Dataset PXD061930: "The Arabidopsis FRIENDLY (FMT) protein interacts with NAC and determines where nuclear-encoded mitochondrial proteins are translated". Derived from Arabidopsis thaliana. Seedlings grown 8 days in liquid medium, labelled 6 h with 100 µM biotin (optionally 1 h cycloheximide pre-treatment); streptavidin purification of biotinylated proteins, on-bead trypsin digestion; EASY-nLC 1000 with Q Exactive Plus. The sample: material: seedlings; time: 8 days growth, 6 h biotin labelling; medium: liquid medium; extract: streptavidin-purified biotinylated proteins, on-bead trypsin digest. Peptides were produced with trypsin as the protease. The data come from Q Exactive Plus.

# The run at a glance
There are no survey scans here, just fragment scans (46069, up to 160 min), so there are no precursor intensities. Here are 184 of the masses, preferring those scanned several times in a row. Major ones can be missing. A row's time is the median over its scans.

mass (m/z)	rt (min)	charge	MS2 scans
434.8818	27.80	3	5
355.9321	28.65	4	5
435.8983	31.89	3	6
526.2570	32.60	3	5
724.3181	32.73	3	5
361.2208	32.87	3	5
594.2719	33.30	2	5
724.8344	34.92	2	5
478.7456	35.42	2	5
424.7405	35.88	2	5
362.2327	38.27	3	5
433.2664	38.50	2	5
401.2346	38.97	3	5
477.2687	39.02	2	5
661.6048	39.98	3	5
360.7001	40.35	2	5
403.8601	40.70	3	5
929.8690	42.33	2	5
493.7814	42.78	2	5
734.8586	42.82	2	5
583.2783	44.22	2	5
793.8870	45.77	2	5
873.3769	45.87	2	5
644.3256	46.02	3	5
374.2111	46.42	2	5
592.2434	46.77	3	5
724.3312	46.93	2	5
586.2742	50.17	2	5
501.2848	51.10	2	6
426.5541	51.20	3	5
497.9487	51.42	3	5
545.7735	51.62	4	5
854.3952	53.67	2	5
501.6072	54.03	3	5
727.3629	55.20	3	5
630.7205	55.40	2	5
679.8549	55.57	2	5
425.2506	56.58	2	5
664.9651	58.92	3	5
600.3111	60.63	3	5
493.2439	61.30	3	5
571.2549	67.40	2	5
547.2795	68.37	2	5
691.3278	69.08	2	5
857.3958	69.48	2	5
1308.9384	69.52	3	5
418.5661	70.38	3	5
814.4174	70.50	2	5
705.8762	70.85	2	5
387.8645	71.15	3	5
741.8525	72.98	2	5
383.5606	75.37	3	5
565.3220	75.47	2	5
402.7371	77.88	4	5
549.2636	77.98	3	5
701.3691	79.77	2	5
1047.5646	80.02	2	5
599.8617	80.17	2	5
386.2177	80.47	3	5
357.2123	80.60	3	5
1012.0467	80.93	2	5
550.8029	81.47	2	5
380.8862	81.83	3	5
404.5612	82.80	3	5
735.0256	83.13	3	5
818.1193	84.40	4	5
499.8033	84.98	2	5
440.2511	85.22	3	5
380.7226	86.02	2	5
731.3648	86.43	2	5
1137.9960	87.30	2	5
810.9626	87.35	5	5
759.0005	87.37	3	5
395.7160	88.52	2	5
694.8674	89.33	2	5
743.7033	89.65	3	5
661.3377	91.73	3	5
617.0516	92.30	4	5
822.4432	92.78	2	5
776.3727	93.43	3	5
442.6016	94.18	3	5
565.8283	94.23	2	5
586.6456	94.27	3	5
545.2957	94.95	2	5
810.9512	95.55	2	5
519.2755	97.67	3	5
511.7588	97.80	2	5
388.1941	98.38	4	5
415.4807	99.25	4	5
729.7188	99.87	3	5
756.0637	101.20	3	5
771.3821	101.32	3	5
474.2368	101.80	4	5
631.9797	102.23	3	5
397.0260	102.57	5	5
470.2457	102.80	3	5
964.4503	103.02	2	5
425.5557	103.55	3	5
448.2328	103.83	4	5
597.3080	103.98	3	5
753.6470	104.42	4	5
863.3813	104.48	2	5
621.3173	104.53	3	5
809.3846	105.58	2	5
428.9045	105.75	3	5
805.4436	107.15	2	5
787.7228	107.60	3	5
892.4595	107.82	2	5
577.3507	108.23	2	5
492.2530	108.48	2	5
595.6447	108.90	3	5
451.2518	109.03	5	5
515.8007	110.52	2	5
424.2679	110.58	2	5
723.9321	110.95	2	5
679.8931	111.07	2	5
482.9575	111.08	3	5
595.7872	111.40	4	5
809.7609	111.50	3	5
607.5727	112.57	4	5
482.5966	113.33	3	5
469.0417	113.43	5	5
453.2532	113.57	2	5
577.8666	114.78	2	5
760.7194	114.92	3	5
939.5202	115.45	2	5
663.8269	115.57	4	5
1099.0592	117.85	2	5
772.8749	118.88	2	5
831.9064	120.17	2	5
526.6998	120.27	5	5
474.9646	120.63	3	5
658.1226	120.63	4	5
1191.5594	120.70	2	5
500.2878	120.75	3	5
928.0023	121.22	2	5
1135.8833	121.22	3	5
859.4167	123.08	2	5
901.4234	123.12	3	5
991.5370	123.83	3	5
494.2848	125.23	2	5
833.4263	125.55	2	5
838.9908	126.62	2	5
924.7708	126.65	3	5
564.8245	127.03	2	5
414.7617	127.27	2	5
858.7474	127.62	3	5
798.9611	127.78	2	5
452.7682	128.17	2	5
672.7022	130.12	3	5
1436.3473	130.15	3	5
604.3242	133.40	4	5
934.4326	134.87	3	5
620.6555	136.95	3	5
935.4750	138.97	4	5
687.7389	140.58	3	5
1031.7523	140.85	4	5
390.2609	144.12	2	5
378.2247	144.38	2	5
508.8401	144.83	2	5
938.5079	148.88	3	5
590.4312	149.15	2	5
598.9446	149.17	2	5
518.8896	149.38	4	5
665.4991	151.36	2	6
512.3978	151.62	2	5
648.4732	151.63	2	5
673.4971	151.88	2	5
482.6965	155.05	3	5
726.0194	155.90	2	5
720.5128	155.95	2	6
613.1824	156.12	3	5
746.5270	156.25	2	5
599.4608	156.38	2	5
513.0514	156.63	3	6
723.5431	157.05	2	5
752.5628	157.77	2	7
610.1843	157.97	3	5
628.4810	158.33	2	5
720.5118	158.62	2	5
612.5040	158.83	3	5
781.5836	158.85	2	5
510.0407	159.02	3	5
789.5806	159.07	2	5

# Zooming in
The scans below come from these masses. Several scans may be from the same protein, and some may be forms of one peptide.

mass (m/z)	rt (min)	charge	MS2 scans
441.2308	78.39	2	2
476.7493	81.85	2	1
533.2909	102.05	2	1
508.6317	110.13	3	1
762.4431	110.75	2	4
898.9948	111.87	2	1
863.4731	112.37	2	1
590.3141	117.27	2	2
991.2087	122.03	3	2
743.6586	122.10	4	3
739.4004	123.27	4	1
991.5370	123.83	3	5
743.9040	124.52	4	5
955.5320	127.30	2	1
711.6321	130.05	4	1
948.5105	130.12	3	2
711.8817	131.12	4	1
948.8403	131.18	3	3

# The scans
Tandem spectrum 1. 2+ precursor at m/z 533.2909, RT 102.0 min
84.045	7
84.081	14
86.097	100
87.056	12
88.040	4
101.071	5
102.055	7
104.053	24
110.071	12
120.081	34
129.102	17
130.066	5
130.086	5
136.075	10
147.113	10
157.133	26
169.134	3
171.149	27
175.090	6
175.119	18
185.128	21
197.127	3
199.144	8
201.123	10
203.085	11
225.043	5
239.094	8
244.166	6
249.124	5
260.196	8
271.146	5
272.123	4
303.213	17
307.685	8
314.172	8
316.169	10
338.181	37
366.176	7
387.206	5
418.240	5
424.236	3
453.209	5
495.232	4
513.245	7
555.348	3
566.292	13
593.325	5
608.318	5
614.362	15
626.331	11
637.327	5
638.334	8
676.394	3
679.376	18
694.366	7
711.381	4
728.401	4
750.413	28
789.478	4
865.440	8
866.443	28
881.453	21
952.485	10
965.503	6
Peaks accounted for: 175.119 = y1 | 338.181 = y2 | 453.209 = y3 | 566.292 = y4 | 679.376 = y5 | 750.413 = y6 | 881.453 = y7 | 952.485 = y8 | 185.128 = b2 | 316.169 = b3 | 387.206 = b4 | 728.401 = b7 | 157.133 = a2 | 175.090 = internal AM-CO | 203.085 = internal AM | 86.097 = L/I immonium | 88.040 = D immonium | 104.053 = M immonium | 136.075 = Y immonium
Sequences that fit:
1. LAMAIIDYR (almost certain, 99%)

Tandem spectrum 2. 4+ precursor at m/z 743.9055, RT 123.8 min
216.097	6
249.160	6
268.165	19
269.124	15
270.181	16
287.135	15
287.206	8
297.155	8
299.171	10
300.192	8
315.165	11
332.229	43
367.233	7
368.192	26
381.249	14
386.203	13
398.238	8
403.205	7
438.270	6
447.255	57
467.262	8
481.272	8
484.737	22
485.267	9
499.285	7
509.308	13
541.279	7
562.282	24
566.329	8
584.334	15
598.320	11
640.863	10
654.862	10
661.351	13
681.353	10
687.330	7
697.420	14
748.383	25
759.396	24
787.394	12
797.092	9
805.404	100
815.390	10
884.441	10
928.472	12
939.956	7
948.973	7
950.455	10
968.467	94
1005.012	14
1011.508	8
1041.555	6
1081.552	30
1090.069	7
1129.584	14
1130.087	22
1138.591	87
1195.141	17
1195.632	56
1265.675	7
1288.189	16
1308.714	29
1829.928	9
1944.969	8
Peaks accounted for: 332.229 = y3 | 447.255 = y4 | 562.282 = y5 | 661.351 = y6 | 748.383 = y7 | 805.404 = y8 | 403.205 = y8^2 | 968.467 = y9 | 484.737 = y9^2 | 1081.552 = y10 | 541.279 = y10^2 | 1265.675 = y12 | 884.441 = y17^2 | 1005.012 = y19^2 | 1090.069 = y21^2 | 1138.591 = y22^2 | 759.396 = y22^3 | 1195.141 = y23^2 | 797.092 = y23^3 | 1288.189 = y25^2 | 270.181 = b3 | 398.238 = b4 | 485.267 = b5 | 584.334 = b6 | 697.420 = b7 | 787.394 = y8-H2O | 950.455 = y9-H2O | 939.956 = y18-NH3^2 | 1129.584 = y22-H2O^2 | 1130.087 = y22-NH3^2 | 467.262 = b5-H2O | 566.329 = b6-H2O | 216.097 = internal QS | 268.165 = internal LPG | 269.124 = internal AQS-H2O | 287.135 = internal AQS | 297.155 = internal QSV-H2O | 299.171 = internal VAQ | 300.192 = internal SVL | 315.165 = internal QSV | 367.233 = internal VLPG | 381.249 = internal LPGI | 386.203 = internal VAQS | 509.308 = internal PGILQ
Sequences that fit:
1. VVAQSVLPGILQGDKSDALLYGSVDN(deam)GKK (almost certain, 98%)

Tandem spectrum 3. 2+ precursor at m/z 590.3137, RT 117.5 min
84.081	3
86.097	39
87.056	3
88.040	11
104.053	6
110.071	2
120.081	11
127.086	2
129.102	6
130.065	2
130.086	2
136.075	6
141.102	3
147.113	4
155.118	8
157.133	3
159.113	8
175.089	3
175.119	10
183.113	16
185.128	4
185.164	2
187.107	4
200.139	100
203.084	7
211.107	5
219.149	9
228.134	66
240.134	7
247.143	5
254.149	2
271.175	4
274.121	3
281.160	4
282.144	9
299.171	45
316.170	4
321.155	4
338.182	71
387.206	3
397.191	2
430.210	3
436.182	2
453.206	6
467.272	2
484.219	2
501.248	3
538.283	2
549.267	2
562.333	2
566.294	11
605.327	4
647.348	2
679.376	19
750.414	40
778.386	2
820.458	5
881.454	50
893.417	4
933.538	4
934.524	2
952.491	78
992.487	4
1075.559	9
Against scan 1, this peptide measures about 114.05 Da heavier. The peaks in common include scan 1's y1, y2, y3, y4, y5, y6, y7 and y8. Moved by the same mass: scan 1's b2 to 299.171 (b3 here), b3 to 430.210 (b4 here), b4 to 501.248 (b5 here).
Peaks accounted for: 175.119 = y1 | 338.182 = y2 | 453.206 = y3 | 566.294 = y4 | 679.376 = y5 | 750.414 = y6 | 881.454 = y7 | 952.491 = y8 | 228.134 = b2 | 299.171 = b3 | 430.210 = b4 | 501.248 = b5 | 321.155 = y2-NH3 | 436.182 = y3-NH3 | 549.267 = y4-NH3 | 211.107 = b2-NH3 | 281.160 = b3-H2O | 282.144 = b3-NH3 | 484.219 = b5-NH3 | 87.056 = a1 | 200.139 = a2 | 271.175 = a3 | 157.133 = internal LA-CO | 175.089 = internal AM-CO | 185.128 = internal LA | 203.084 = internal AM | 274.121 = internal AMA | 316.170 = internal LAM | 387.206 = internal LAMA | 86.097 = L/I immonium | 88.040 = D immonium | 104.053 = M immonium | 136.075 = Y immonium
Sequences that fit:
1. NLAMAIIDYR (almost certain, 99%)

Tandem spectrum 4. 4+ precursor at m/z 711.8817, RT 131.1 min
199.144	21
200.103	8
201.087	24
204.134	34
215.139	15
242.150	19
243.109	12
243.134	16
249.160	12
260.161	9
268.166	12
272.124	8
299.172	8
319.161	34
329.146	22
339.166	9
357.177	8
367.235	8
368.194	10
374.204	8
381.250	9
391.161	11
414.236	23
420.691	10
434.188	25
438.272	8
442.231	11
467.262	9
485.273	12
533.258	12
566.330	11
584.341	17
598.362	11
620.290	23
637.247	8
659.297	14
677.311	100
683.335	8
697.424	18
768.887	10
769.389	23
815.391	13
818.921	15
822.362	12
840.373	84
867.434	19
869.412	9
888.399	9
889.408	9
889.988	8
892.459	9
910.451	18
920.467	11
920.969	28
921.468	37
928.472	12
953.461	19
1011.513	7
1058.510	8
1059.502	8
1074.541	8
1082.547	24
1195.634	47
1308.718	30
Compared with scan 2, the neutral mass is about 128.10 Da lighter. Shared peaks include that scan's b5, b6 and b7. Shifted by that mass: scan 2's y3 to 204.134 (y2 here), y4 to 319.161 (y3 here), y5 to 434.188 (y4 here), y6 to 533.258 (y5 here), y7 to 620.290 (y6 here).
Peaks accounted for: 204.134 = y2 | 319.161 = y3 | 434.188 = y4 | 533.258 = y5 | 620.290 = y6 | 677.311 = y7 | 840.373 = y8 | 420.691 = y8^2 | 953.461 = y9 | 1074.541 = y21^2 | 199.144 = b2 | 485.273 = b5 | 584.341 = b6 | 697.424 = b7 | 889.988 = b18^2 | 659.297 = y7-H2O | 822.362 = y8-H2O | 467.262 = b5-H2O | 566.330 = b6-H2O | 200.103 = internal AQ | 242.150 = internal LQ | 268.166 = internal LPG | 299.172 = internal VAQ | 367.235 = internal VLPG | 381.250 = internal LPGI
Sequences that fit:
1. VVAQSVLPGILQGDKSDALLYGSVDN(deam)GK (highly likely, 90%)

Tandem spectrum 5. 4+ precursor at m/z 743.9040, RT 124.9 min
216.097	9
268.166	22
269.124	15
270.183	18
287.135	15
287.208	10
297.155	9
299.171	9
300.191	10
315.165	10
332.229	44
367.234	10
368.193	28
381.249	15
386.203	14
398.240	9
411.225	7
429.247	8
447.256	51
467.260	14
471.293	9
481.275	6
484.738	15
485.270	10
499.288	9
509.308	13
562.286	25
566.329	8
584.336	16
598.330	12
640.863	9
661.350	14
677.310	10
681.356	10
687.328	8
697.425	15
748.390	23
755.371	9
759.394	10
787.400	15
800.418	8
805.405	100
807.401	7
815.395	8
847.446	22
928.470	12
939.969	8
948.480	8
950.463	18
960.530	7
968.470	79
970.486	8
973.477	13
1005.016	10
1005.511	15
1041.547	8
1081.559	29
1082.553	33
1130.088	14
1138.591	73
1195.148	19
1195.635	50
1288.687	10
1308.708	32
Same precursor as scan 2. Recurring here: that scan's y8, y9, y9^2, y10, y19^2, y22^2, y22^3 and y23^2.
Peaks accounted for: 332.229 = y3 | 447.256 = y4 | 562.286 = y5 | 661.350 = y6 | 748.390 = y7 | 805.405 = y8 | 968.470 = y9 | 484.738 = y9^2 | 1081.559 = y10 | 948.480 = y18^2 | 1005.016 = y19^2 | 1138.591 = y22^2 | 759.394 = y22^3 | 1195.148 = y23^2 | 270.183 = b3 | 398.240 = b4 | 485.270 = b5 | 584.336 = b6 | 697.425 = b7 | 429.247 = y4-H2O | 787.400 = y8-H2O | 950.463 = y9-H2O | 939.969 = y18-NH3^2 | 1130.088 = y22-NH3^2 | 467.260 = b5-H2O | 566.329 = b6-H2O | 216.097 = internal QS | 268.166 = internal LPG | 269.124 = internal AQS-H2O | 287.135 = internal AQS | 297.155 = internal QSV-H2O | 299.171 = internal VAQ | 300.191 = internal SVL | 315.165 = internal QSV | 367.234 = internal VLPG | 381.249 = internal LPGI | 386.203 = internal VAQS | 509.308 = internal PGILQ | 1005.511 = y19^2 iso1
Sequences that fit:
1. VVAQSVLPGILQGDKSDALLYGSVDN(deam)GKK (highly likely, 95%)

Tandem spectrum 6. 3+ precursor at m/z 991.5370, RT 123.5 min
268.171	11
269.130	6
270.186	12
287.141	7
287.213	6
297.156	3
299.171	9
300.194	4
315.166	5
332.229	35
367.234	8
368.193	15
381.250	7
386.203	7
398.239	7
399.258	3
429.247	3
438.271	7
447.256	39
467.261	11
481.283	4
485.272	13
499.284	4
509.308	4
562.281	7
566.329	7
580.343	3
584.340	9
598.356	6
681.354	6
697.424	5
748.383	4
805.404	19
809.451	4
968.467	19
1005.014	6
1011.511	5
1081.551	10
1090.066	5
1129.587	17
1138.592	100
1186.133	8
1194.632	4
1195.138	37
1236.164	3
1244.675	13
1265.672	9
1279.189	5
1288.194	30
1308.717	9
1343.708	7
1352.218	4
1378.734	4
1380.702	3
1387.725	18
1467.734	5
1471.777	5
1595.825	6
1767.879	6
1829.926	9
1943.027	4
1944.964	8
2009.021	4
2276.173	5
The same neutral mass as scan 5, in a different charge state. Recurring here: that scan's y5, y7, y8, y9, y10, y19^2, y22^2 and y23^2.
Peaks accounted for: 332.229 = y3 | 447.256 = y4 | 562.281 = y5 | 748.383 = y7 | 805.404 = y8 | 968.467 = y9 | 1081.551 = y10 | 1194.632 = y11 | 1265.672 = y12 | 1380.702 = y13 | 1467.734 = y14 | 1595.825 = y15 | 1767.879 = y17 | 2009.021 = y19 | 1005.014 = y19^2 | 1090.066 = y21^2 | 2276.173 = y22 | 1138.592 = y22^2 | 1195.138 = y23^2 | 1244.675 = y24^2 | 1288.194 = y25^2 | 1352.218 = y26^2 | 1387.725 = y27^2 | 398.239 = b4 | 485.272 = b5 | 584.340 = b6 | 697.424 = b7 | 429.247 = y4-H2O | 1129.587 = y22-H2O^2 | 1186.133 = y23-H2O^2 | 1236.164 = y24-NH3^2 | 1279.189 = y25-H2O^2 | 1343.708 = y26-NH3^2 | 1378.734 = y27-H2O^2 | 467.261 = b5-H2O | 566.329 = b6-H2O | 297.156 = internal QSV-H2O | 299.171 = internal VAQ | 300.194 = internal SVL | 315.166 = internal QSV | 367.234 = internal VLPG | 381.250 = internal LPGI | 386.203 = internal VAQS | 509.308 = internal PGILQ
Sequences that fit:
1. VVAQSVLPGILQGDKSDALLYGSVDN(deam)GKK (almost certain, 99%)

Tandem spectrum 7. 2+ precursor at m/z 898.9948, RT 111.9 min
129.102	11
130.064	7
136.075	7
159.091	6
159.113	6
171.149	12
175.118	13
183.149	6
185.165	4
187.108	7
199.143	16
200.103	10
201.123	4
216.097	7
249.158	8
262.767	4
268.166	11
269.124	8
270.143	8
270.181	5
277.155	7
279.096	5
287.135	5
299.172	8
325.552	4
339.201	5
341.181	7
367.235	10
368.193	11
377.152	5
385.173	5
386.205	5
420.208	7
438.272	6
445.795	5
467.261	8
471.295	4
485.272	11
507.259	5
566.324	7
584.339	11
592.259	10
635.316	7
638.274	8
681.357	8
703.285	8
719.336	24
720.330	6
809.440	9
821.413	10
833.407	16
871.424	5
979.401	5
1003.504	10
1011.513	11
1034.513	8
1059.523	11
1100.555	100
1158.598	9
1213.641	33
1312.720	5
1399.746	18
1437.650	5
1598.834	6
Relative to scan 4, this peptide measures about 1047.52 Da lighter. Recurring here: scan 4's b2, b5 and b6.
Peaks accounted for: 420.208 = y4 | 592.259 = y6 | 833.407 = y8 | 1003.504 = y10 | 1100.555 = y11 | 1213.641 = y12 | 1312.720 = y13 | 1399.746 = y14 | 1598.834 = y16 | 199.143 = b2 | 270.181 = b3 | 485.272 = b5 | 584.339 = b6 | 703.285 = y7-NH3 | 467.261 = b5-H2O | 566.324 = b6-H2O | 171.149 = a2 | 159.113 = internal SV-CO | 187.108 = internal SV | 200.103 = internal AQ | 216.097 = internal QS | 268.166 = internal LPG | 269.124 = internal AQS-H2O | 287.135 = internal AQS | 299.172 = internal VAQ | 367.235 = internal VLPG | 386.205 = internal VAQS
Sequences that fit:
1. VVAQSVLPGILQGDKSDA (almost certain, 99%)

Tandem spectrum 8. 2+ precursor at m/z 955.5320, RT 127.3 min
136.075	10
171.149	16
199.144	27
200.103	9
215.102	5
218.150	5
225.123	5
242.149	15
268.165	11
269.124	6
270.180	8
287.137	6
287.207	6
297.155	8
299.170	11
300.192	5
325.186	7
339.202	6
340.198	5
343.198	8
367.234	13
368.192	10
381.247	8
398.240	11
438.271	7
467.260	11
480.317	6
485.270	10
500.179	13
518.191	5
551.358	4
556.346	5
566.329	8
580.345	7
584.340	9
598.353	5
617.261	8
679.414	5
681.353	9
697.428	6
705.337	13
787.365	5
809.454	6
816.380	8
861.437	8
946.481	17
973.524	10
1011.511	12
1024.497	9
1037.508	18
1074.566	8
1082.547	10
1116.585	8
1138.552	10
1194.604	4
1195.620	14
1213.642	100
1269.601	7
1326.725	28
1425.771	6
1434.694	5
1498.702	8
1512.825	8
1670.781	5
Relative to scan 7, this peptide measures about 113.07 Da heavier. Recurring here: scan 7's b2, b3, b5 and b6. Moved by the same mass: scan 7's y6 to 705.337 (y7 here), y8 to 946.481 (y9 here), y10 to 1116.585 (y11 here), y11 to 1213.642 (y12 here), y12 to 1326.725 (y13 here).
Peaks accounted for: 705.337 = y7 | 946.481 = y9 | 1116.585 = y11 | 1213.642 = y12 | 1326.725 = y13 | 1512.825 = y15 | 199.144 = b2 | 270.180 = b3 | 398.240 = b4 | 485.270 = b5 | 584.340 = b6 | 697.428 = b7 | 816.380 = y8-NH3 | 1195.620 = y12-H2O | 467.260 = b5-H2O | 566.329 = b6-H2O | 679.414 = b7-H2O | 171.149 = a2 | 556.346 = a6 | 200.103 = internal AQ | 242.149 = internal LQ | 268.165 = internal LPG | 269.124 = internal AQS-H2O | 287.137 = internal AQS | 299.170 = internal VAQ | 300.192 = internal SVL | 367.234 = internal VLPG | 381.247 = internal LPGI
Sequences that fit:
1. VVAQSVLPGILQGDKSDAL (almost certain, 99%)

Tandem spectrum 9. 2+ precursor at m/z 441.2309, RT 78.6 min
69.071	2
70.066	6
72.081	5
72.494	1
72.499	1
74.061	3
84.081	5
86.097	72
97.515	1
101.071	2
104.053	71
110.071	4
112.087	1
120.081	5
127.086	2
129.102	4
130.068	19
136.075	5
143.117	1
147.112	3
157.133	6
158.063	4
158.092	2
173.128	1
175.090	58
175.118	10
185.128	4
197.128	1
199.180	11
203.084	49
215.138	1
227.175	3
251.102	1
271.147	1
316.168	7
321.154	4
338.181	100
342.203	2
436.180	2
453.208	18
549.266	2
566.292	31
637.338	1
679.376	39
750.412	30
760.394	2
Against scan 1, the neutral mass is about 184.12 Da lighter. Recurring here: scan 1's y1, y2, y3, y4, y5 and y6. Moved by the same mass: that scan's b4 to 203.084 (b2 here).
Peaks accounted for: 175.118 = y1 | 338.181 = y2 | 453.208 = y3 | 566.292 = y4 | 679.376 = y5 | 750.412 = y6 | 203.084 = b2 | 316.168 = b3 | 158.092 = y1-NH3 | 321.154 = y2-NH3 | 436.180 = y3-NH3 | 549.266 = y4-NH3 | 175.090 = a2 | 157.133 = internal AI-CO | 185.128 = internal AI | 199.180 = internal II-CO | 227.175 = internal II | 342.203 = internal IID | 86.097 = L/I immonium | 104.053 = M immonium | 112.087 = R-NH3 immonium | 136.075 = Y immonium
Sequences that fit:
1. MAIIDYR (almost certain, 99%)

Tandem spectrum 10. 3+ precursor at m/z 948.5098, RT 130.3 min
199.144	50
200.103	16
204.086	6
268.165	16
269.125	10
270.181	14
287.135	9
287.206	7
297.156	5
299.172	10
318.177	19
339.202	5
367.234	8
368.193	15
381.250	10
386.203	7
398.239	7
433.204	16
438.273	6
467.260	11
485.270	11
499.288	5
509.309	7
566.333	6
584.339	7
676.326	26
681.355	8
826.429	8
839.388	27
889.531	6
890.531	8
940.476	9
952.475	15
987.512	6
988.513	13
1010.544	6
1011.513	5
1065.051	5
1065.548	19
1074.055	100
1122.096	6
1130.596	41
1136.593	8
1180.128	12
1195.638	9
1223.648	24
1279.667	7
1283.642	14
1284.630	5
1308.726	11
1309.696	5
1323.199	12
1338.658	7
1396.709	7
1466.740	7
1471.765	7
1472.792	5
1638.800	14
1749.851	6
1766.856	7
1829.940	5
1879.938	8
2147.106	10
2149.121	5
Against scan 4, the neutral mass is about 0.99 Da lighter. Recurring here: that scan's b2, b5 and b6. Shifted by that mass: scan 4's y3 to 318.177, y4 to 433.204, y7 to 676.326, y8 to 839.388, y9 to 952.475.
Peaks accounted for: 318.177 = y3 | 433.204 = y4 | 676.326 = y7 | 839.388 = y8 | 952.475 = y9 | 1065.548 = y10 | 1136.593 = y11 | 1338.658 = y13 | 1466.740 = y14 | 1638.800 = y16 | 1766.856 = y17 | 1879.938 = y18 | 940.476 = y18^2 | 2147.106 = y21 | 1074.055 = y21^2 | 1130.596 = y22^2 | 1180.128 = y23^2 | 1223.648 = y24^2 | 1323.199 = y26^2 | 199.144 = b2 | 270.181 = b3 | 398.239 = b4 | 485.270 = b5 | 584.339 = b6 | 988.513 = y19-NH3^2 | 1065.051 = y21-H2O^2 | 467.260 = b5-H2O | 566.333 = b6-H2O | 200.103 = internal AQ | 268.165 = internal LPG | 269.125 = internal AQS-H2O | 287.135 = internal AQS | 299.172 = internal VAQ | 367.234 = internal VLPG | 381.250 = internal LPGI | 386.203 = internal VAQS | 509.309 = internal PGILQ
Sequences that fit:
1. VVAQSVLPGILQGDKSDALLYGSVDNGK (almost certain, 99%)

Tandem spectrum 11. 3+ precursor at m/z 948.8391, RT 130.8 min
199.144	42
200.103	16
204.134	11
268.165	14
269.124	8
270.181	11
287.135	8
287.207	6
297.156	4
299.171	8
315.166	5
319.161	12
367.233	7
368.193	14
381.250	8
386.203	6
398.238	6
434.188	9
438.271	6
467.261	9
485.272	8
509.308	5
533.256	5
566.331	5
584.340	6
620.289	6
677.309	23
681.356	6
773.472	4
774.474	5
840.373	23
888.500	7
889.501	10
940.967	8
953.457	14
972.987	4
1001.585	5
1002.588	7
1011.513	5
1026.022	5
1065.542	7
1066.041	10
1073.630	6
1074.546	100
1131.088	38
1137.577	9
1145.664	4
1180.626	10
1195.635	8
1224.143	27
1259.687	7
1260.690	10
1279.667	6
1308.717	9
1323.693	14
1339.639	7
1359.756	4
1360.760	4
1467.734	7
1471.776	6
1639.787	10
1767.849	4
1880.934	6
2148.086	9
The same neutral mass as scan 4, at another charge and at about the same time. The peaks in common include scan 4's y3, y4, y5, y6, y7, y8, y9 and y21^2.
Peaks accounted for: 204.134 = y2 | 319.161 = y3 | 434.188 = y4 | 533.256 = y5 | 620.289 = y6 | 677.309 = y7 | 840.373 = y8 | 953.457 = y9 | 1137.577 = y11 | 1339.639 = y13 | 1467.734 = y14 | 1639.787 = y16 | 1767.849 = y17 | 1880.934 = y18 | 940.967 = y18^2 | 1026.022 = y20^2 | 2148.086 = y21 | 1074.546 = y21^2 | 1131.088 = y22^2 | 1180.626 = y23^2 | 1224.143 = y24^2 | 1323.693 = y26^2 | 199.144 = b2 | 270.181 = b3 | 398.238 = b4 | 485.272 = b5 | 584.340 = b6 | 1065.542 = y21-H2O^2 | 1066.041 = y21-NH3^2 | 1279.667 = y25-NH3^2 | 467.261 = b5-H2O | 566.331 = b6-H2O | 1359.756 = b14-H2O | 1360.760 = b14-NH3 | 200.103 = internal AQ | 268.165 = internal LPG | 269.124 = internal AQS-H2O | 287.135 = internal AQS | 297.156 = internal QSV-H2O | 299.171 = internal VAQ | 315.166 = internal QSV | 367.233 = internal VLPG | 381.250 = internal LPGI | 386.203 = internal VAQS | 509.308 = internal PGILQ
Sequences that fit:
1. VVAQSVLPGILQGDKSDALLYGSVDN(deam)GK (almost certain, 99%)

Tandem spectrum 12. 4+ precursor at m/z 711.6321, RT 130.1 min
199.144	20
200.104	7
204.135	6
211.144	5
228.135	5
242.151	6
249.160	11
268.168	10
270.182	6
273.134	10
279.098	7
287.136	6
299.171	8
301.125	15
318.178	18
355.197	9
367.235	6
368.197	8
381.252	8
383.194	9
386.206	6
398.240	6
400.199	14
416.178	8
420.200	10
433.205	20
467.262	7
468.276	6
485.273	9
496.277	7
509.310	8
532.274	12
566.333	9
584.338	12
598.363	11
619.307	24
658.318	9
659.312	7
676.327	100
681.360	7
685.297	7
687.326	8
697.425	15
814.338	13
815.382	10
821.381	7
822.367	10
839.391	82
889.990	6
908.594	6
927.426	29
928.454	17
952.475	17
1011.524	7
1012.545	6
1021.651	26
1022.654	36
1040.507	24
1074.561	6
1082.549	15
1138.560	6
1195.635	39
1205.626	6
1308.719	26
The same neutral mass as scan 10, in a different charge state and at about the same time. The peaks in common include that scan's b4, b5, b6, y3, y4, y7, y8 and y9.
Peaks accounted for: 204.135 = y2 | 318.178 = y3 | 433.205 = y4 | 532.274 = y5 | 619.307 = y6 | 676.327 = y7 | 839.391 = y8 | 420.200 = y8^2 | 952.475 = y9 | 199.144 = b2 | 270.182 = b3 | 398.240 = b4 | 485.273 = b5 | 584.338 = b6 | 697.425 = b7 | 889.990 = b18^2 | 416.178 = y4-NH3 | 658.318 = y7-H2O | 821.381 = y8-H2O | 822.367 = y8-NH3 | 467.262 = b5-H2O | 566.333 = b6-H2O | 200.104 = internal AQ | 211.144 = internal LP | 242.151 = internal LQ | 268.168 = internal LPG | 287.136 = internal AQS | 299.171 = internal VAQ | 367.235 = internal VLPG | 381.252 = internal LPGI | 386.206 = internal VAQS | 509.310 = internal PGILQ
Sequences that fit:
1. VVAQSVLPGILQGDKSDALLYGSVDNGK (almost certain, 99%)

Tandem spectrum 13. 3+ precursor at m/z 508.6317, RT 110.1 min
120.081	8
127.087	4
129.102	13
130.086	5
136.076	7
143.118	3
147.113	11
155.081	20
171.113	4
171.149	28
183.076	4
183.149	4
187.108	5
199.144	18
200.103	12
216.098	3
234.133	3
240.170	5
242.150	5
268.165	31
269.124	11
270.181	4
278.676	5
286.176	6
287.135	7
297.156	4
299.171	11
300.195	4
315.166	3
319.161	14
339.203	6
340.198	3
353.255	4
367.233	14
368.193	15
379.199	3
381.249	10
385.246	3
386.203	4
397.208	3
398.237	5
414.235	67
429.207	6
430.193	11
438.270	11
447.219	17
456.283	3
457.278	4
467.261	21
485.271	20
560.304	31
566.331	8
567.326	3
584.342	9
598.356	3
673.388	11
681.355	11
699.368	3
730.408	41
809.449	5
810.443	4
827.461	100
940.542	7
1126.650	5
Relative to scan 7, this peptide measures about 273.10 Da lighter. Shared peaks include scan 7's b2, b3, b5 and b6. Shifted by that mass: that scan's y6 to 319.161 (y3 here), y8 to 560.304 (y5 here), y10 to 730.408 (y7 here), y11 to 827.461 (y8 here), y12 to 940.542 (y9 here).
Peaks accounted for: 147.113 = y1 | 319.161 = y3 | 447.219 = y4 | 560.304 = y5 | 673.388 = y6 | 730.408 = y7 | 827.461 = y8 | 414.235 = y8^2 | 940.542 = y9 | 1126.650 = y11 | 199.144 = b2 | 270.181 = b3 | 398.237 = b4 | 485.271 = b5 | 584.342 = b6 | 129.102 = y1-H2O | 130.086 = y1-NH3 | 429.207 = y4-H2O | 430.193 = y4-NH3 | 809.449 = y8-H2O | 810.443 = y8-NH3 | 467.261 = b5-H2O | 566.331 = b6-H2O | 171.149 = a2 | 457.278 = a5 | 127.087 = internal PG-CO | 143.118 = internal VA-CO | 155.081 = internal PG | 171.113 = internal VA | 187.108 = internal SV | 200.103 = internal AQ | 216.098 = internal QS | 242.150 = internal LQ | 268.165 = internal LPG | 269.124 = internal AQS-H2O | 287.135 = internal AQS | 297.156 = internal QSV-H2O | 299.171 = internal VAQ | 315.166 = internal QSV | 367.233 = internal VLPG | 381.249 = internal LPGI | 386.203 = internal VAQS
Sequences that fit:
1. VVAQSVLPGILQGDK (almost certain, 99%)

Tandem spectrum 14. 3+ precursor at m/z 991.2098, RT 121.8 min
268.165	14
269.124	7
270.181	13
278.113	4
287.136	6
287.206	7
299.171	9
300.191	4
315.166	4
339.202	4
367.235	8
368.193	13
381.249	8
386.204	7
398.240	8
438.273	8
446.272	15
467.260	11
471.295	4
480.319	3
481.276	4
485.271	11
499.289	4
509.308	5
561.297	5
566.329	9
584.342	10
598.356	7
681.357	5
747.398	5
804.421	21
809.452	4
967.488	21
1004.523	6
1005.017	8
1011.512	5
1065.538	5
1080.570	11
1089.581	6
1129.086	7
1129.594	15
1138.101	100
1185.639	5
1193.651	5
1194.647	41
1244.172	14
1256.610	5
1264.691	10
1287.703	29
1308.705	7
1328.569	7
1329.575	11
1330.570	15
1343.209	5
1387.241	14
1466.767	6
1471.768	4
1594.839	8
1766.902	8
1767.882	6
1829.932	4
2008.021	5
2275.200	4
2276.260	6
Compared with scan 5, this peptide measures about 0.98 Da lighter. Recurring here: scan 5's b3, b4, b5 and b6. Moved by the same mass: scan 5's y4 to 446.272, y5 to 561.297, y7 to 747.398, y8 to 804.421, y9 to 967.488.
Peaks accounted for: 446.272 = y4 | 561.297 = y5 | 747.398 = y7 | 804.421 = y8 | 967.488 = y9 | 1080.570 = y10 | 1193.651 = y11 | 1264.691 = y12 | 1466.767 = y14 | 1594.839 = y15 | 1766.902 = y17 | 2008.021 = y19 | 1004.523 = y19^2 | 1089.581 = y21^2 | 2275.200 = y22 | 1138.101 = y22^2 | 1194.647 = y23^2 | 1244.172 = y24^2 | 1287.703 = y25^2 | 1387.241 = y27^2 | 270.181 = b3 | 398.240 = b4 | 485.271 = b5 | 584.342 = b6 | 681.357 = y13-H2O^2 | 1129.086 = y22-H2O^2 | 1129.594 = y22-NH3^2 | 1185.639 = y23-H2O^2 | 1343.209 = y26-NH3^2 | 467.260 = b5-H2O | 566.329 = b6-H2O | 268.165 = internal LPG | 269.124 = internal AQS-H2O | 287.136 = internal AQS | 299.171 = internal VAQ | 300.191 = internal SVL | 315.166 = internal QSV | 367.235 = internal VLPG | 381.249 = internal LPGI | 386.204 = internal VAQS | 509.308 = internal PGILQ | 1005.017 = y19^2 iso1
Sequences that fit:
1. VVAQSVLPGILQGDKSDALLYGSVDNGKK (almost certain, 99%)

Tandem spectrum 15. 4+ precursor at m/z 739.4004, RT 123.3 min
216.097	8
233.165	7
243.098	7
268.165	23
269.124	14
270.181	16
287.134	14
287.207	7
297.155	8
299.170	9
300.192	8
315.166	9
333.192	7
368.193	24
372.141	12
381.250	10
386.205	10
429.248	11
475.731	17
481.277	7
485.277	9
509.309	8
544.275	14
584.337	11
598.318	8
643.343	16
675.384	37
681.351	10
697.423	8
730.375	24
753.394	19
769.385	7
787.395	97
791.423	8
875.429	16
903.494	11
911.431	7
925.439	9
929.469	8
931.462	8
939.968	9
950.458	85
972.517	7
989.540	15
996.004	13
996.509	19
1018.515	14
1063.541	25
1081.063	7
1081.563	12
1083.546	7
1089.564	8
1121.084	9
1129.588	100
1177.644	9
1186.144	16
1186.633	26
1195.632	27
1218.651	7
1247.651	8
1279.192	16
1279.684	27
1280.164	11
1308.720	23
Relative to scan 14, the neutral mass is about 17.04 Da lighter. Shared peaks include that scan's b3, b5 and b6. Shifted by that mass: scan 14's y4 to 429.248, y5 to 544.275, y7 to 730.375, y8 to 787.395, y9 to 950.458.
Peaks accounted for: 429.248 = y4 | 544.275 = y5 | 643.343 = y6 | 730.375 = y7 | 787.395 = y8 | 950.458 = y9 | 475.731 = y9^2 | 1063.541 = y10 | 1247.651 = y12 | 875.429 = y17^2 | 996.004 = y19^2 | 1081.063 = y21^2 | 1129.588 = y22^2 | 753.394 = y22^3 | 1186.144 = y23^2 | 1279.192 = y25^2 | 270.181 = b3 | 485.277 = b5 | 584.337 = b6 | 697.423 = b7 | 769.385 = y8-H2O | 1121.084 = y22-NH3^2 | 216.097 = internal QS | 268.165 = internal LPG | 269.124 = internal AQS-H2O | 287.134 = internal AQS | 297.155 = internal QSV-H2O | 299.170 = internal VAQ | 300.192 = internal SVL | 315.166 = internal QSV | 381.250 = internal LPGI | 386.205 = internal VAQS | 509.309 = internal PGILQ | 996.509 = y19^2 iso1 | 1081.563 = y21^2 iso1 | 1279.684 = y25^2 iso1
Sequences that fit:
1. VVAQSVLPGILQGDKSDALLYGSVDN(-nh3)GKK (about even, 60%)
2. something else (about even, 40%)

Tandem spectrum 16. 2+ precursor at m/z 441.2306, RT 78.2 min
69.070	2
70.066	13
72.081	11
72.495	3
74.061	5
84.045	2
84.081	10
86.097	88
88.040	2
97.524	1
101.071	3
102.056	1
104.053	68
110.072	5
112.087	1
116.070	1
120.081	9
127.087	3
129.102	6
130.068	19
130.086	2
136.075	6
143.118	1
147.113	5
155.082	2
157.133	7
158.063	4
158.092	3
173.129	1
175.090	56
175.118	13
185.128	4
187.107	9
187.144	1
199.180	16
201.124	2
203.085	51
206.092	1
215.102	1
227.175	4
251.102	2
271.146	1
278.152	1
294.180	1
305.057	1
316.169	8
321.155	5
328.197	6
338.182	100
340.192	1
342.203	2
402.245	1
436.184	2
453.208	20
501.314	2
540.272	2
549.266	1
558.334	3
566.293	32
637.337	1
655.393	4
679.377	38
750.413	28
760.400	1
Same precursor as scan 9 and at about the same time. Shared peaks include scan 9's b2, b3, y1, y2, y3, y4, y5 and y6.
Peaks accounted for: 175.118 = y1 | 338.182 = y2 | 453.208 = y3 | 566.293 = y4 | 679.377 = y5 | 340.192 = y5^2 | 750.413 = y6 | 203.085 = b2 | 316.169 = b3 | 158.092 = y1-NH3 | 321.155 = y2-NH3 | 436.184 = y3-NH3 | 549.266 = y4-NH3 | 175.090 = a2 | 157.133 = internal AI-CO | 185.128 = internal AI | 199.180 = internal II-CO | 227.175 = internal II | 342.203 = internal IID | 86.097 = L/I immonium | 88.040 = D immonium | 104.053 = M immonium | 112.087 = R-NH3 immonium | 136.075 = Y immonium
Sequences that fit:
1. MAIIDYR (almost certain, 99%)

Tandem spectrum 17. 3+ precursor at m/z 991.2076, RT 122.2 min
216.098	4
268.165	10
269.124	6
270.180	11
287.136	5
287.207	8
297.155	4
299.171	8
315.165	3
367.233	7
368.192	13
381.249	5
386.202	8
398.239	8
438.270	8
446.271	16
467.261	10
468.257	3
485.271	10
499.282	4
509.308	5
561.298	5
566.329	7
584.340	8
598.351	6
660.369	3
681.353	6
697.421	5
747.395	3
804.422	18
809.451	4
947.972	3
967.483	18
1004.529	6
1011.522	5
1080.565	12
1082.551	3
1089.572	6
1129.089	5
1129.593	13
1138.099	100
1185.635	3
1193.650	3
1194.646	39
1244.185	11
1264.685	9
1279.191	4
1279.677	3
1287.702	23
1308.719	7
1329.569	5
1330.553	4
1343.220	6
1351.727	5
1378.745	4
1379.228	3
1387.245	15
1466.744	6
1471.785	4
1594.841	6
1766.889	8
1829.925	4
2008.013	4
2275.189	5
Same precursor as scan 14 and at about the same time. Shared peaks include scan 14's y19^2, y21^2, y22, y22^2, y23^2, y24^2, y25^2 and y27^2.
Peaks accounted for: 446.271 = y4 | 561.298 = y5 | 660.369 = y6 | 747.395 = y7 | 804.422 = y8 | 967.483 = y9 | 1080.565 = y10 | 1193.650 = y11 | 1264.685 = y12 | 1466.744 = y14 | 1594.841 = y15 | 1766.889 = y17 | 947.972 = y18^2 | 2008.013 = y19 | 1004.529 = y19^2 | 1089.572 = y21^2 | 2275.189 = y22 | 1138.099 = y22^2 | 1194.646 = y23^2 | 1244.185 = y24^2 | 1287.702 = y25^2 | 1351.727 = y26^2 | 1387.245 = y27^2 | 270.180 = b3 | 398.239 = b4 | 485.271 = b5 | 584.340 = b6 | 697.421 = b7 | 681.353 = y13-H2O^2 | 1129.089 = y22-H2O^2 | 1129.593 = y22-NH3^2 | 1185.635 = y23-H2O^2 | 1279.191 = y25-NH3^2 | 1343.220 = y26-NH3^2 | 467.261 = b5-H2O | 566.329 = b6-H2O | 216.098 = internal QS | 268.165 = internal LPG | 269.124 = internal AQS-H2O | 287.136 = internal AQS | 297.155 = internal QSV-H2O | 299.171 = internal VAQ | 315.165 = internal QSV | 367.233 = internal VLPG | 381.249 = internal LPGI | 386.202 = internal VAQS | 509.308 = internal PGILQ
Sequences that fit:
1. VVAQSVLPGILQGDKSDALLYGSVDNGKK (almost certain, 99%)

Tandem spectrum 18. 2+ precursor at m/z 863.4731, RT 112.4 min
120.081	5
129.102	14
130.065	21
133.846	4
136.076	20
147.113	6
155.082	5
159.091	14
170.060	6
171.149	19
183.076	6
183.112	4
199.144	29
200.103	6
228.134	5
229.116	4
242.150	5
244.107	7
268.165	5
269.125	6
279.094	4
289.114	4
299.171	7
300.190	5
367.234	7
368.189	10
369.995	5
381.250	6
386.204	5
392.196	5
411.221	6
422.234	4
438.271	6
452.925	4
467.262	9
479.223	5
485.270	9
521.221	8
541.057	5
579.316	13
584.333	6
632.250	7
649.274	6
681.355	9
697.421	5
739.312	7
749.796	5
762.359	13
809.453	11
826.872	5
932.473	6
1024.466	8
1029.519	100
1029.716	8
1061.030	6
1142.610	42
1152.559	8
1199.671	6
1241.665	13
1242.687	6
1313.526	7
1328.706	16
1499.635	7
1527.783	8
Against scan 7, the neutral mass is about 71.04 Da lighter. The peaks in common include scan 7's b2, b5 and b6. Shifted by that mass: scan 7's y6 to 521.221 (y5 here), y8 to 762.359 (y7 here), y10 to 932.473 (y9 here), y11 to 1029.519 (y10 here), y12 to 1142.610 (y11 here).
Peaks accounted for: 521.221 = y5 | 649.274 = y6 | 762.359 = y7 | 932.473 = y9 | 1029.519 = y10 | 1142.610 = y11 | 1241.665 = y12 | 1328.706 = y13 | 1527.783 = y15 | 199.144 = b2 | 485.270 = b5 | 584.333 = b6 | 697.421 = b7 | 632.250 = y6-NH3 | 467.262 = b5-H2O | 171.149 = a2 | 155.082 = internal PG | 200.103 = internal AQ | 242.150 = internal LQ | 268.165 = internal LPG | 299.171 = internal VAQ | 300.190 = internal SVL | 367.234 = internal VLPG | 381.250 = internal LPGI | 386.204 = internal VAQS
Sequences that fit:
1. VVAQSVLPGILQGDKSD (almost certain, 99%)

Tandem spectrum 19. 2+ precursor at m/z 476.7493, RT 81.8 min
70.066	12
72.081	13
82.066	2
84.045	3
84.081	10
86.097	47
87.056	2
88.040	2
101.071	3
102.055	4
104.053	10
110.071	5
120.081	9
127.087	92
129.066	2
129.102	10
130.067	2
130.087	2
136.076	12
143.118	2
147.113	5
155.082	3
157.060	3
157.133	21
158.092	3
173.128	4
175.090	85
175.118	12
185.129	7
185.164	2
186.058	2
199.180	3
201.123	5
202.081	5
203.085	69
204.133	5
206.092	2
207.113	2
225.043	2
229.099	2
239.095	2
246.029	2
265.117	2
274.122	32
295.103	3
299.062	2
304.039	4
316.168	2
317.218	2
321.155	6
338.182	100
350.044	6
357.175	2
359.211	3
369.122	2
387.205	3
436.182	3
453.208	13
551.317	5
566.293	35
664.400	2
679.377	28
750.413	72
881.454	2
Compared with scan 9, this peptide measures about 71.04 Da heavier. Shared peaks include that scan's y1, y2, y3, y4, y5 and y6. Moved by the same mass: scan 9's b2 to 274.122 (b3 here), b3 to 387.205 (b4 here).
Peaks accounted for: 175.118 = y1 | 338.182 = y2 | 453.208 = y3 | 566.293 = y4 | 679.377 = y5 | 750.413 = y6 | 881.454 = y7 | 203.085 = b2 | 274.122 = b3 | 387.205 = b4 | 158.092 = y1-NH3 | 321.155 = y2-NH3 | 436.182 = y3-NH3 | 175.090 = a2 | 359.211 = a4 | 157.133 = internal AI-CO | 185.129 = internal AI | 316.168 = internal MAI | 86.097 = L/I immonium | 88.040 = D immonium | 104.053 = M immonium | 136.076 = Y immonium
Sequences that fit:
1. AMAIIDYR (almost certain, 99%)

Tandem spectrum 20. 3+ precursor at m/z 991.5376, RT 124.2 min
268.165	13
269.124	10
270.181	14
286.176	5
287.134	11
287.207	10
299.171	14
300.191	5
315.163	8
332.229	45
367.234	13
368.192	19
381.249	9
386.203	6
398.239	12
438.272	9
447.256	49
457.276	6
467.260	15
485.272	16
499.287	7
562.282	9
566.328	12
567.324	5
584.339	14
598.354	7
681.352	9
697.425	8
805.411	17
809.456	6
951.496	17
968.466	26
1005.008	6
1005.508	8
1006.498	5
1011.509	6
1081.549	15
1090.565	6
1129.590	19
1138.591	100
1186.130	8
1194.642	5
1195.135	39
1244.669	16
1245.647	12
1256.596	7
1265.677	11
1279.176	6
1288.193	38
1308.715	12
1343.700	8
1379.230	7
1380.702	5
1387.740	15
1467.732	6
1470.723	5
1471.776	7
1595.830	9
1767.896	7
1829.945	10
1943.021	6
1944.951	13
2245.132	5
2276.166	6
Same precursor as scan 6. Recurring here: scan 6's y17, y19^2, y22, y22^2, y23^2, y24^2, y25^2 and y27^2.
Peaks accounted for: 332.229 = y3 | 447.256 = y4 | 562.282 = y5 | 805.411 = y8 | 968.466 = y9 | 1081.549 = y10 | 1194.642 = y11 | 1265.677 = y12 | 1380.702 = y13 | 1467.732 = y14 | 1595.830 = y15 | 1767.896 = y17 | 1005.008 = y19^2 | 2276.166 = y22 | 1138.591 = y22^2 | 1195.135 = y23^2 | 1244.669 = y24^2 | 1288.193 = y25^2 | 1387.740 = y27^2 | 270.181 = b3 | 398.239 = b4 | 485.272 = b5 | 584.339 = b6 | 697.425 = b7 | 1129.590 = y22-H2O^2 | 1186.130 = y23-H2O^2 | 1279.176 = y25-H2O^2 | 1343.700 = y26-NH3^2 | 1379.230 = y27-NH3^2 | 467.260 = b5-H2O | 566.328 = b6-H2O | 457.276 = a5 | 268.165 = internal LPG | 269.124 = internal AQS-H2O | 287.134 = internal AQS | 299.171 = internal VAQ | 300.191 = internal SVL | 367.234 = internal VLPG | 381.249 = internal LPGI | 386.203 = internal VAQS | 1005.508 = y19^2 iso1
Sequences that fit:
1. VVAQSVLPGILQGDKSDALLYGSVDN(deam)GKK (almost certain, 99%)

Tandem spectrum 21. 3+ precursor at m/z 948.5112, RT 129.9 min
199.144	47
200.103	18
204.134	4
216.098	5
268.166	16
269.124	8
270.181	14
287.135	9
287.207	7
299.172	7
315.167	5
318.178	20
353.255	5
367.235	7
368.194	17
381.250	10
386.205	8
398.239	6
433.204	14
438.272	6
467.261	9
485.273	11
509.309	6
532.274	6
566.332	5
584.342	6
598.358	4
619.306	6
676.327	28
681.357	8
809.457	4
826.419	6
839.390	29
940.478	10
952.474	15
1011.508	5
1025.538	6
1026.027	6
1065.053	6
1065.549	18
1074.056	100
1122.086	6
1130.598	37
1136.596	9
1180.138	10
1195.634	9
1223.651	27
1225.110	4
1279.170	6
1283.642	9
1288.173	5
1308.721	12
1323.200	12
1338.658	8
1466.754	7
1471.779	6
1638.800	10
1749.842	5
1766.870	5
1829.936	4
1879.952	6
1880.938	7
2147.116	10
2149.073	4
The same precursor as scan 10 and at about the same time. Recurring here: that scan's y18, y18^2, y21, y21^2, y22^2, y23^2, y24^2 and y26^2.
Peaks accounted for: 204.134 = y2 | 318.178 = y3 | 433.204 = y4 | 532.274 = y5 | 619.306 = y6 | 676.327 = y7 | 839.390 = y8 | 952.474 = y9 | 1065.549 = y10 | 1136.596 = y11 | 1338.658 = y13 | 1466.754 = y14 | 1638.800 = y16 | 1766.870 = y17 | 1879.952 = y18 | 940.478 = y18^2 | 1025.538 = y20^2 | 2147.116 = y21 | 1074.056 = y21^2 | 1130.598 = y22^2 | 1180.138 = y23^2 | 1223.651 = y24^2 | 1323.200 = y26^2 | 199.144 = b2 | 270.181 = b3 | 398.239 = b4 | 485.273 = b5 | 584.342 = b6 | 1749.842 = y17-NH3 | 1065.053 = y21-H2O^2 | 1122.086 = y22-NH3^2 | 1279.170 = y25-NH3^2 | 467.261 = b5-H2O | 566.332 = b6-H2O | 200.103 = internal AQ | 216.098 = internal QS | 268.166 = internal LPG | 269.124 = internal AQS-H2O | 287.135 = internal AQS | 299.172 = internal VAQ | 315.167 = internal QSV | 367.235 = internal VLPG | 381.250 = internal LPGI | 386.205 = internal VAQS | 509.309 = internal PGILQ
Sequences that fit:
1. VVAQSVLPGILQGDKSDALLYGSVDNGK (almost certain, 99%)

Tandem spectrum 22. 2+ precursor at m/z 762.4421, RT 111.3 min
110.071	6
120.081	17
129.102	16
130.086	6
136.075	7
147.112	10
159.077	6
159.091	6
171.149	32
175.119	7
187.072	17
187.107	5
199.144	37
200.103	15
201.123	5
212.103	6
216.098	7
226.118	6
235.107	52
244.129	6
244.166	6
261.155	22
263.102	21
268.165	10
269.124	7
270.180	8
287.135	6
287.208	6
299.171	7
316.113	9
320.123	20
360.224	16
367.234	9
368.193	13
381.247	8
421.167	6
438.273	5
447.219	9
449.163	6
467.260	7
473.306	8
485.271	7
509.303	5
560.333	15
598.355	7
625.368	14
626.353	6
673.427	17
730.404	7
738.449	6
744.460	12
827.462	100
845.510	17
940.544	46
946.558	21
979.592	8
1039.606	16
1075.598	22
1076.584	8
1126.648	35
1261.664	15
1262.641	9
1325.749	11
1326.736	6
The same neutral mass as scan 13, at another charge. Shared peaks include scan 13's b3, b5, y1, y4, y7, y8, y9 and y11.
Peaks accounted for: 147.112 = y1 | 447.219 = y4 | 730.404 = y7 | 827.462 = y8 | 940.544 = y9 | 1039.606 = y10 | 1126.648 = y11 | 1325.749 = y13 | 199.144 = b2 | 270.180 = b3 | 485.271 = b5 | 129.102 = y1-H2O | 130.086 = y1-NH3 | 244.129 = y2-H2O | 467.260 = b5-H2O | 946.558 = b10-H2O | 171.149 = a2 | 187.107 = internal SV | 200.103 = internal AQ | 216.098 = internal QS | 268.165 = internal LPG | 269.124 = internal AQS-H2O | 287.135 = internal AQS | 299.171 = internal VAQ | 367.234 = internal VLPG | 381.247 = internal LPGI | 509.303 = internal PGILQ
Sequences that fit:
1. VVAQSVLPGILQGDK (almost certain, 99%)
Probable second peptide in the scan: DFGEETTALSIVNK [z=2] - 261.155 = y2 | 263.102 = b2 | 320.123 = b3 | 360.224 = y3 | 449.163 = b4 | 473.306 = y4 | 673.427 = y6 | 744.460 = y7 | 845.510 = y8 | 1075.598 = y10 | 1261.664 = y12

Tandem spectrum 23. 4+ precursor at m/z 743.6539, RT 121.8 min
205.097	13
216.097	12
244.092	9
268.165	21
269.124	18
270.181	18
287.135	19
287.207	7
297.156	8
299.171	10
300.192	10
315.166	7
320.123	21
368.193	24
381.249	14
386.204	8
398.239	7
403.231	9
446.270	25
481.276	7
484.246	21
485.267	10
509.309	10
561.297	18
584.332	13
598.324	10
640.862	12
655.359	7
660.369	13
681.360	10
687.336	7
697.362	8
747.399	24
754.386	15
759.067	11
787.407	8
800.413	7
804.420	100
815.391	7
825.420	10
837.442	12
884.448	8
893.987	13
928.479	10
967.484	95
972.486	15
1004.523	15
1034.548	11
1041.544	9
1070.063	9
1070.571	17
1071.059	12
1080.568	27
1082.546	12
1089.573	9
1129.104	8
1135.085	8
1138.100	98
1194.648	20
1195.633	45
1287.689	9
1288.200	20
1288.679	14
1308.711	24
The same neutral mass as scan 17, at another charge and at about the same time. Shared peaks include scan 17's y8, y9, y10, y19^2, y21^2, y22^2, y23^2 and y25^2.
Peaks accounted for: 446.270 = y4 | 561.297 = y5 | 660.369 = y6 | 747.399 = y7 | 804.420 = y8 | 967.484 = y9 | 484.246 = y9^2 | 1080.568 = y10 | 1004.523 = y19^2 | 1089.573 = y21^2 | 1138.100 = y22^2 | 759.067 = y22^3 | 1194.648 = y23^2 | 1287.689 = y25^2 | 270.181 = b3 | 398.239 = b4 | 485.267 = b5 | 681.360 = y13-H2O^2 | 1129.104 = y22-H2O^2 | 216.097 = internal QS | 268.165 = internal LPG | 269.124 = internal AQS-H2O | 287.135 = internal AQS | 297.156 = internal QSV-H2O | 299.171 = internal VAQ | 300.192 = internal SVL | 315.166 = internal QSV | 381.249 = internal LPGI | 386.204 = internal VAQS | 509.309 = internal PGILQ | 1288.200 = y25^2 iso1
Sequences that fit:
1. VVAQSVLPGILQGDKSDALLYGSVDNGKK (highly likely, 90%)

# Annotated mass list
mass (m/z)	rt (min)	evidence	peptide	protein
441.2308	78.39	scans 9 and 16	MAIIDYR	FMT
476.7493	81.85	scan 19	AMAIIDYR	FMT
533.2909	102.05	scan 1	LAMAIIDYR	FMT
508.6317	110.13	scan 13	VVAQSVLPGILQGDK	FMT
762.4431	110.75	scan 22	VVAQSVLPGILQGDK	FMT
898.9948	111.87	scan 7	VVAQSVLPGILQGDKSDA	FMT
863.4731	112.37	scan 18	VVAQSVLPGILQGDKSD	FMT
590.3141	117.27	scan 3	NLAMAIIDYR	FMT
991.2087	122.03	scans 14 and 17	VVAQSVLPGILQGDKSDALLYGSVDNGKK	FMT
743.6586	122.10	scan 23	VVAQSVLPGILQGDKSDALLYGSVDNGKK	FMT
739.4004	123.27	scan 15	VVAQSVLPGILQGDKSDALLYGSVDN(-nh3)GKK (uncertain)	FMT, if the peptide is right
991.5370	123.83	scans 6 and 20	VVAQSVLPGILQGDKSDALLYGSVDN(deam)GKK	FMT
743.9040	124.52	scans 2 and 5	VVAQSVLPGILQGDKSDALLYGSVDN(deam)GKK	FMT
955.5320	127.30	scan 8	VVAQSVLPGILQGDKSDAL	FMT
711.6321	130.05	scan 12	VVAQSVLPGILQGDKSDALLYGSVDNGK	FMT
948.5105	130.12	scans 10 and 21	VVAQSVLPGILQGDKSDALLYGSVDNGK	FMT
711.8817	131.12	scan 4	VVAQSVLPGILQGDKSDALLYGSVDN(deam)GK	FMT
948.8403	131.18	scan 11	VVAQSVLPGILQGDKSDALLYGSVDN(deam)GK	FMT

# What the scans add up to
- Scans 1, 2, 3, 4, 5, 6, 7, 8, 9, 10, 11, 12, 13, 14, 16, 17, 18, 19, 20, 21, 22 and 23: 10 peptides of Clustered mitochondria protein (FMT, F4J5S1). These scans cover residues 562-571 and 575-603 of its 1407 residues. Scan 15 may belong here too.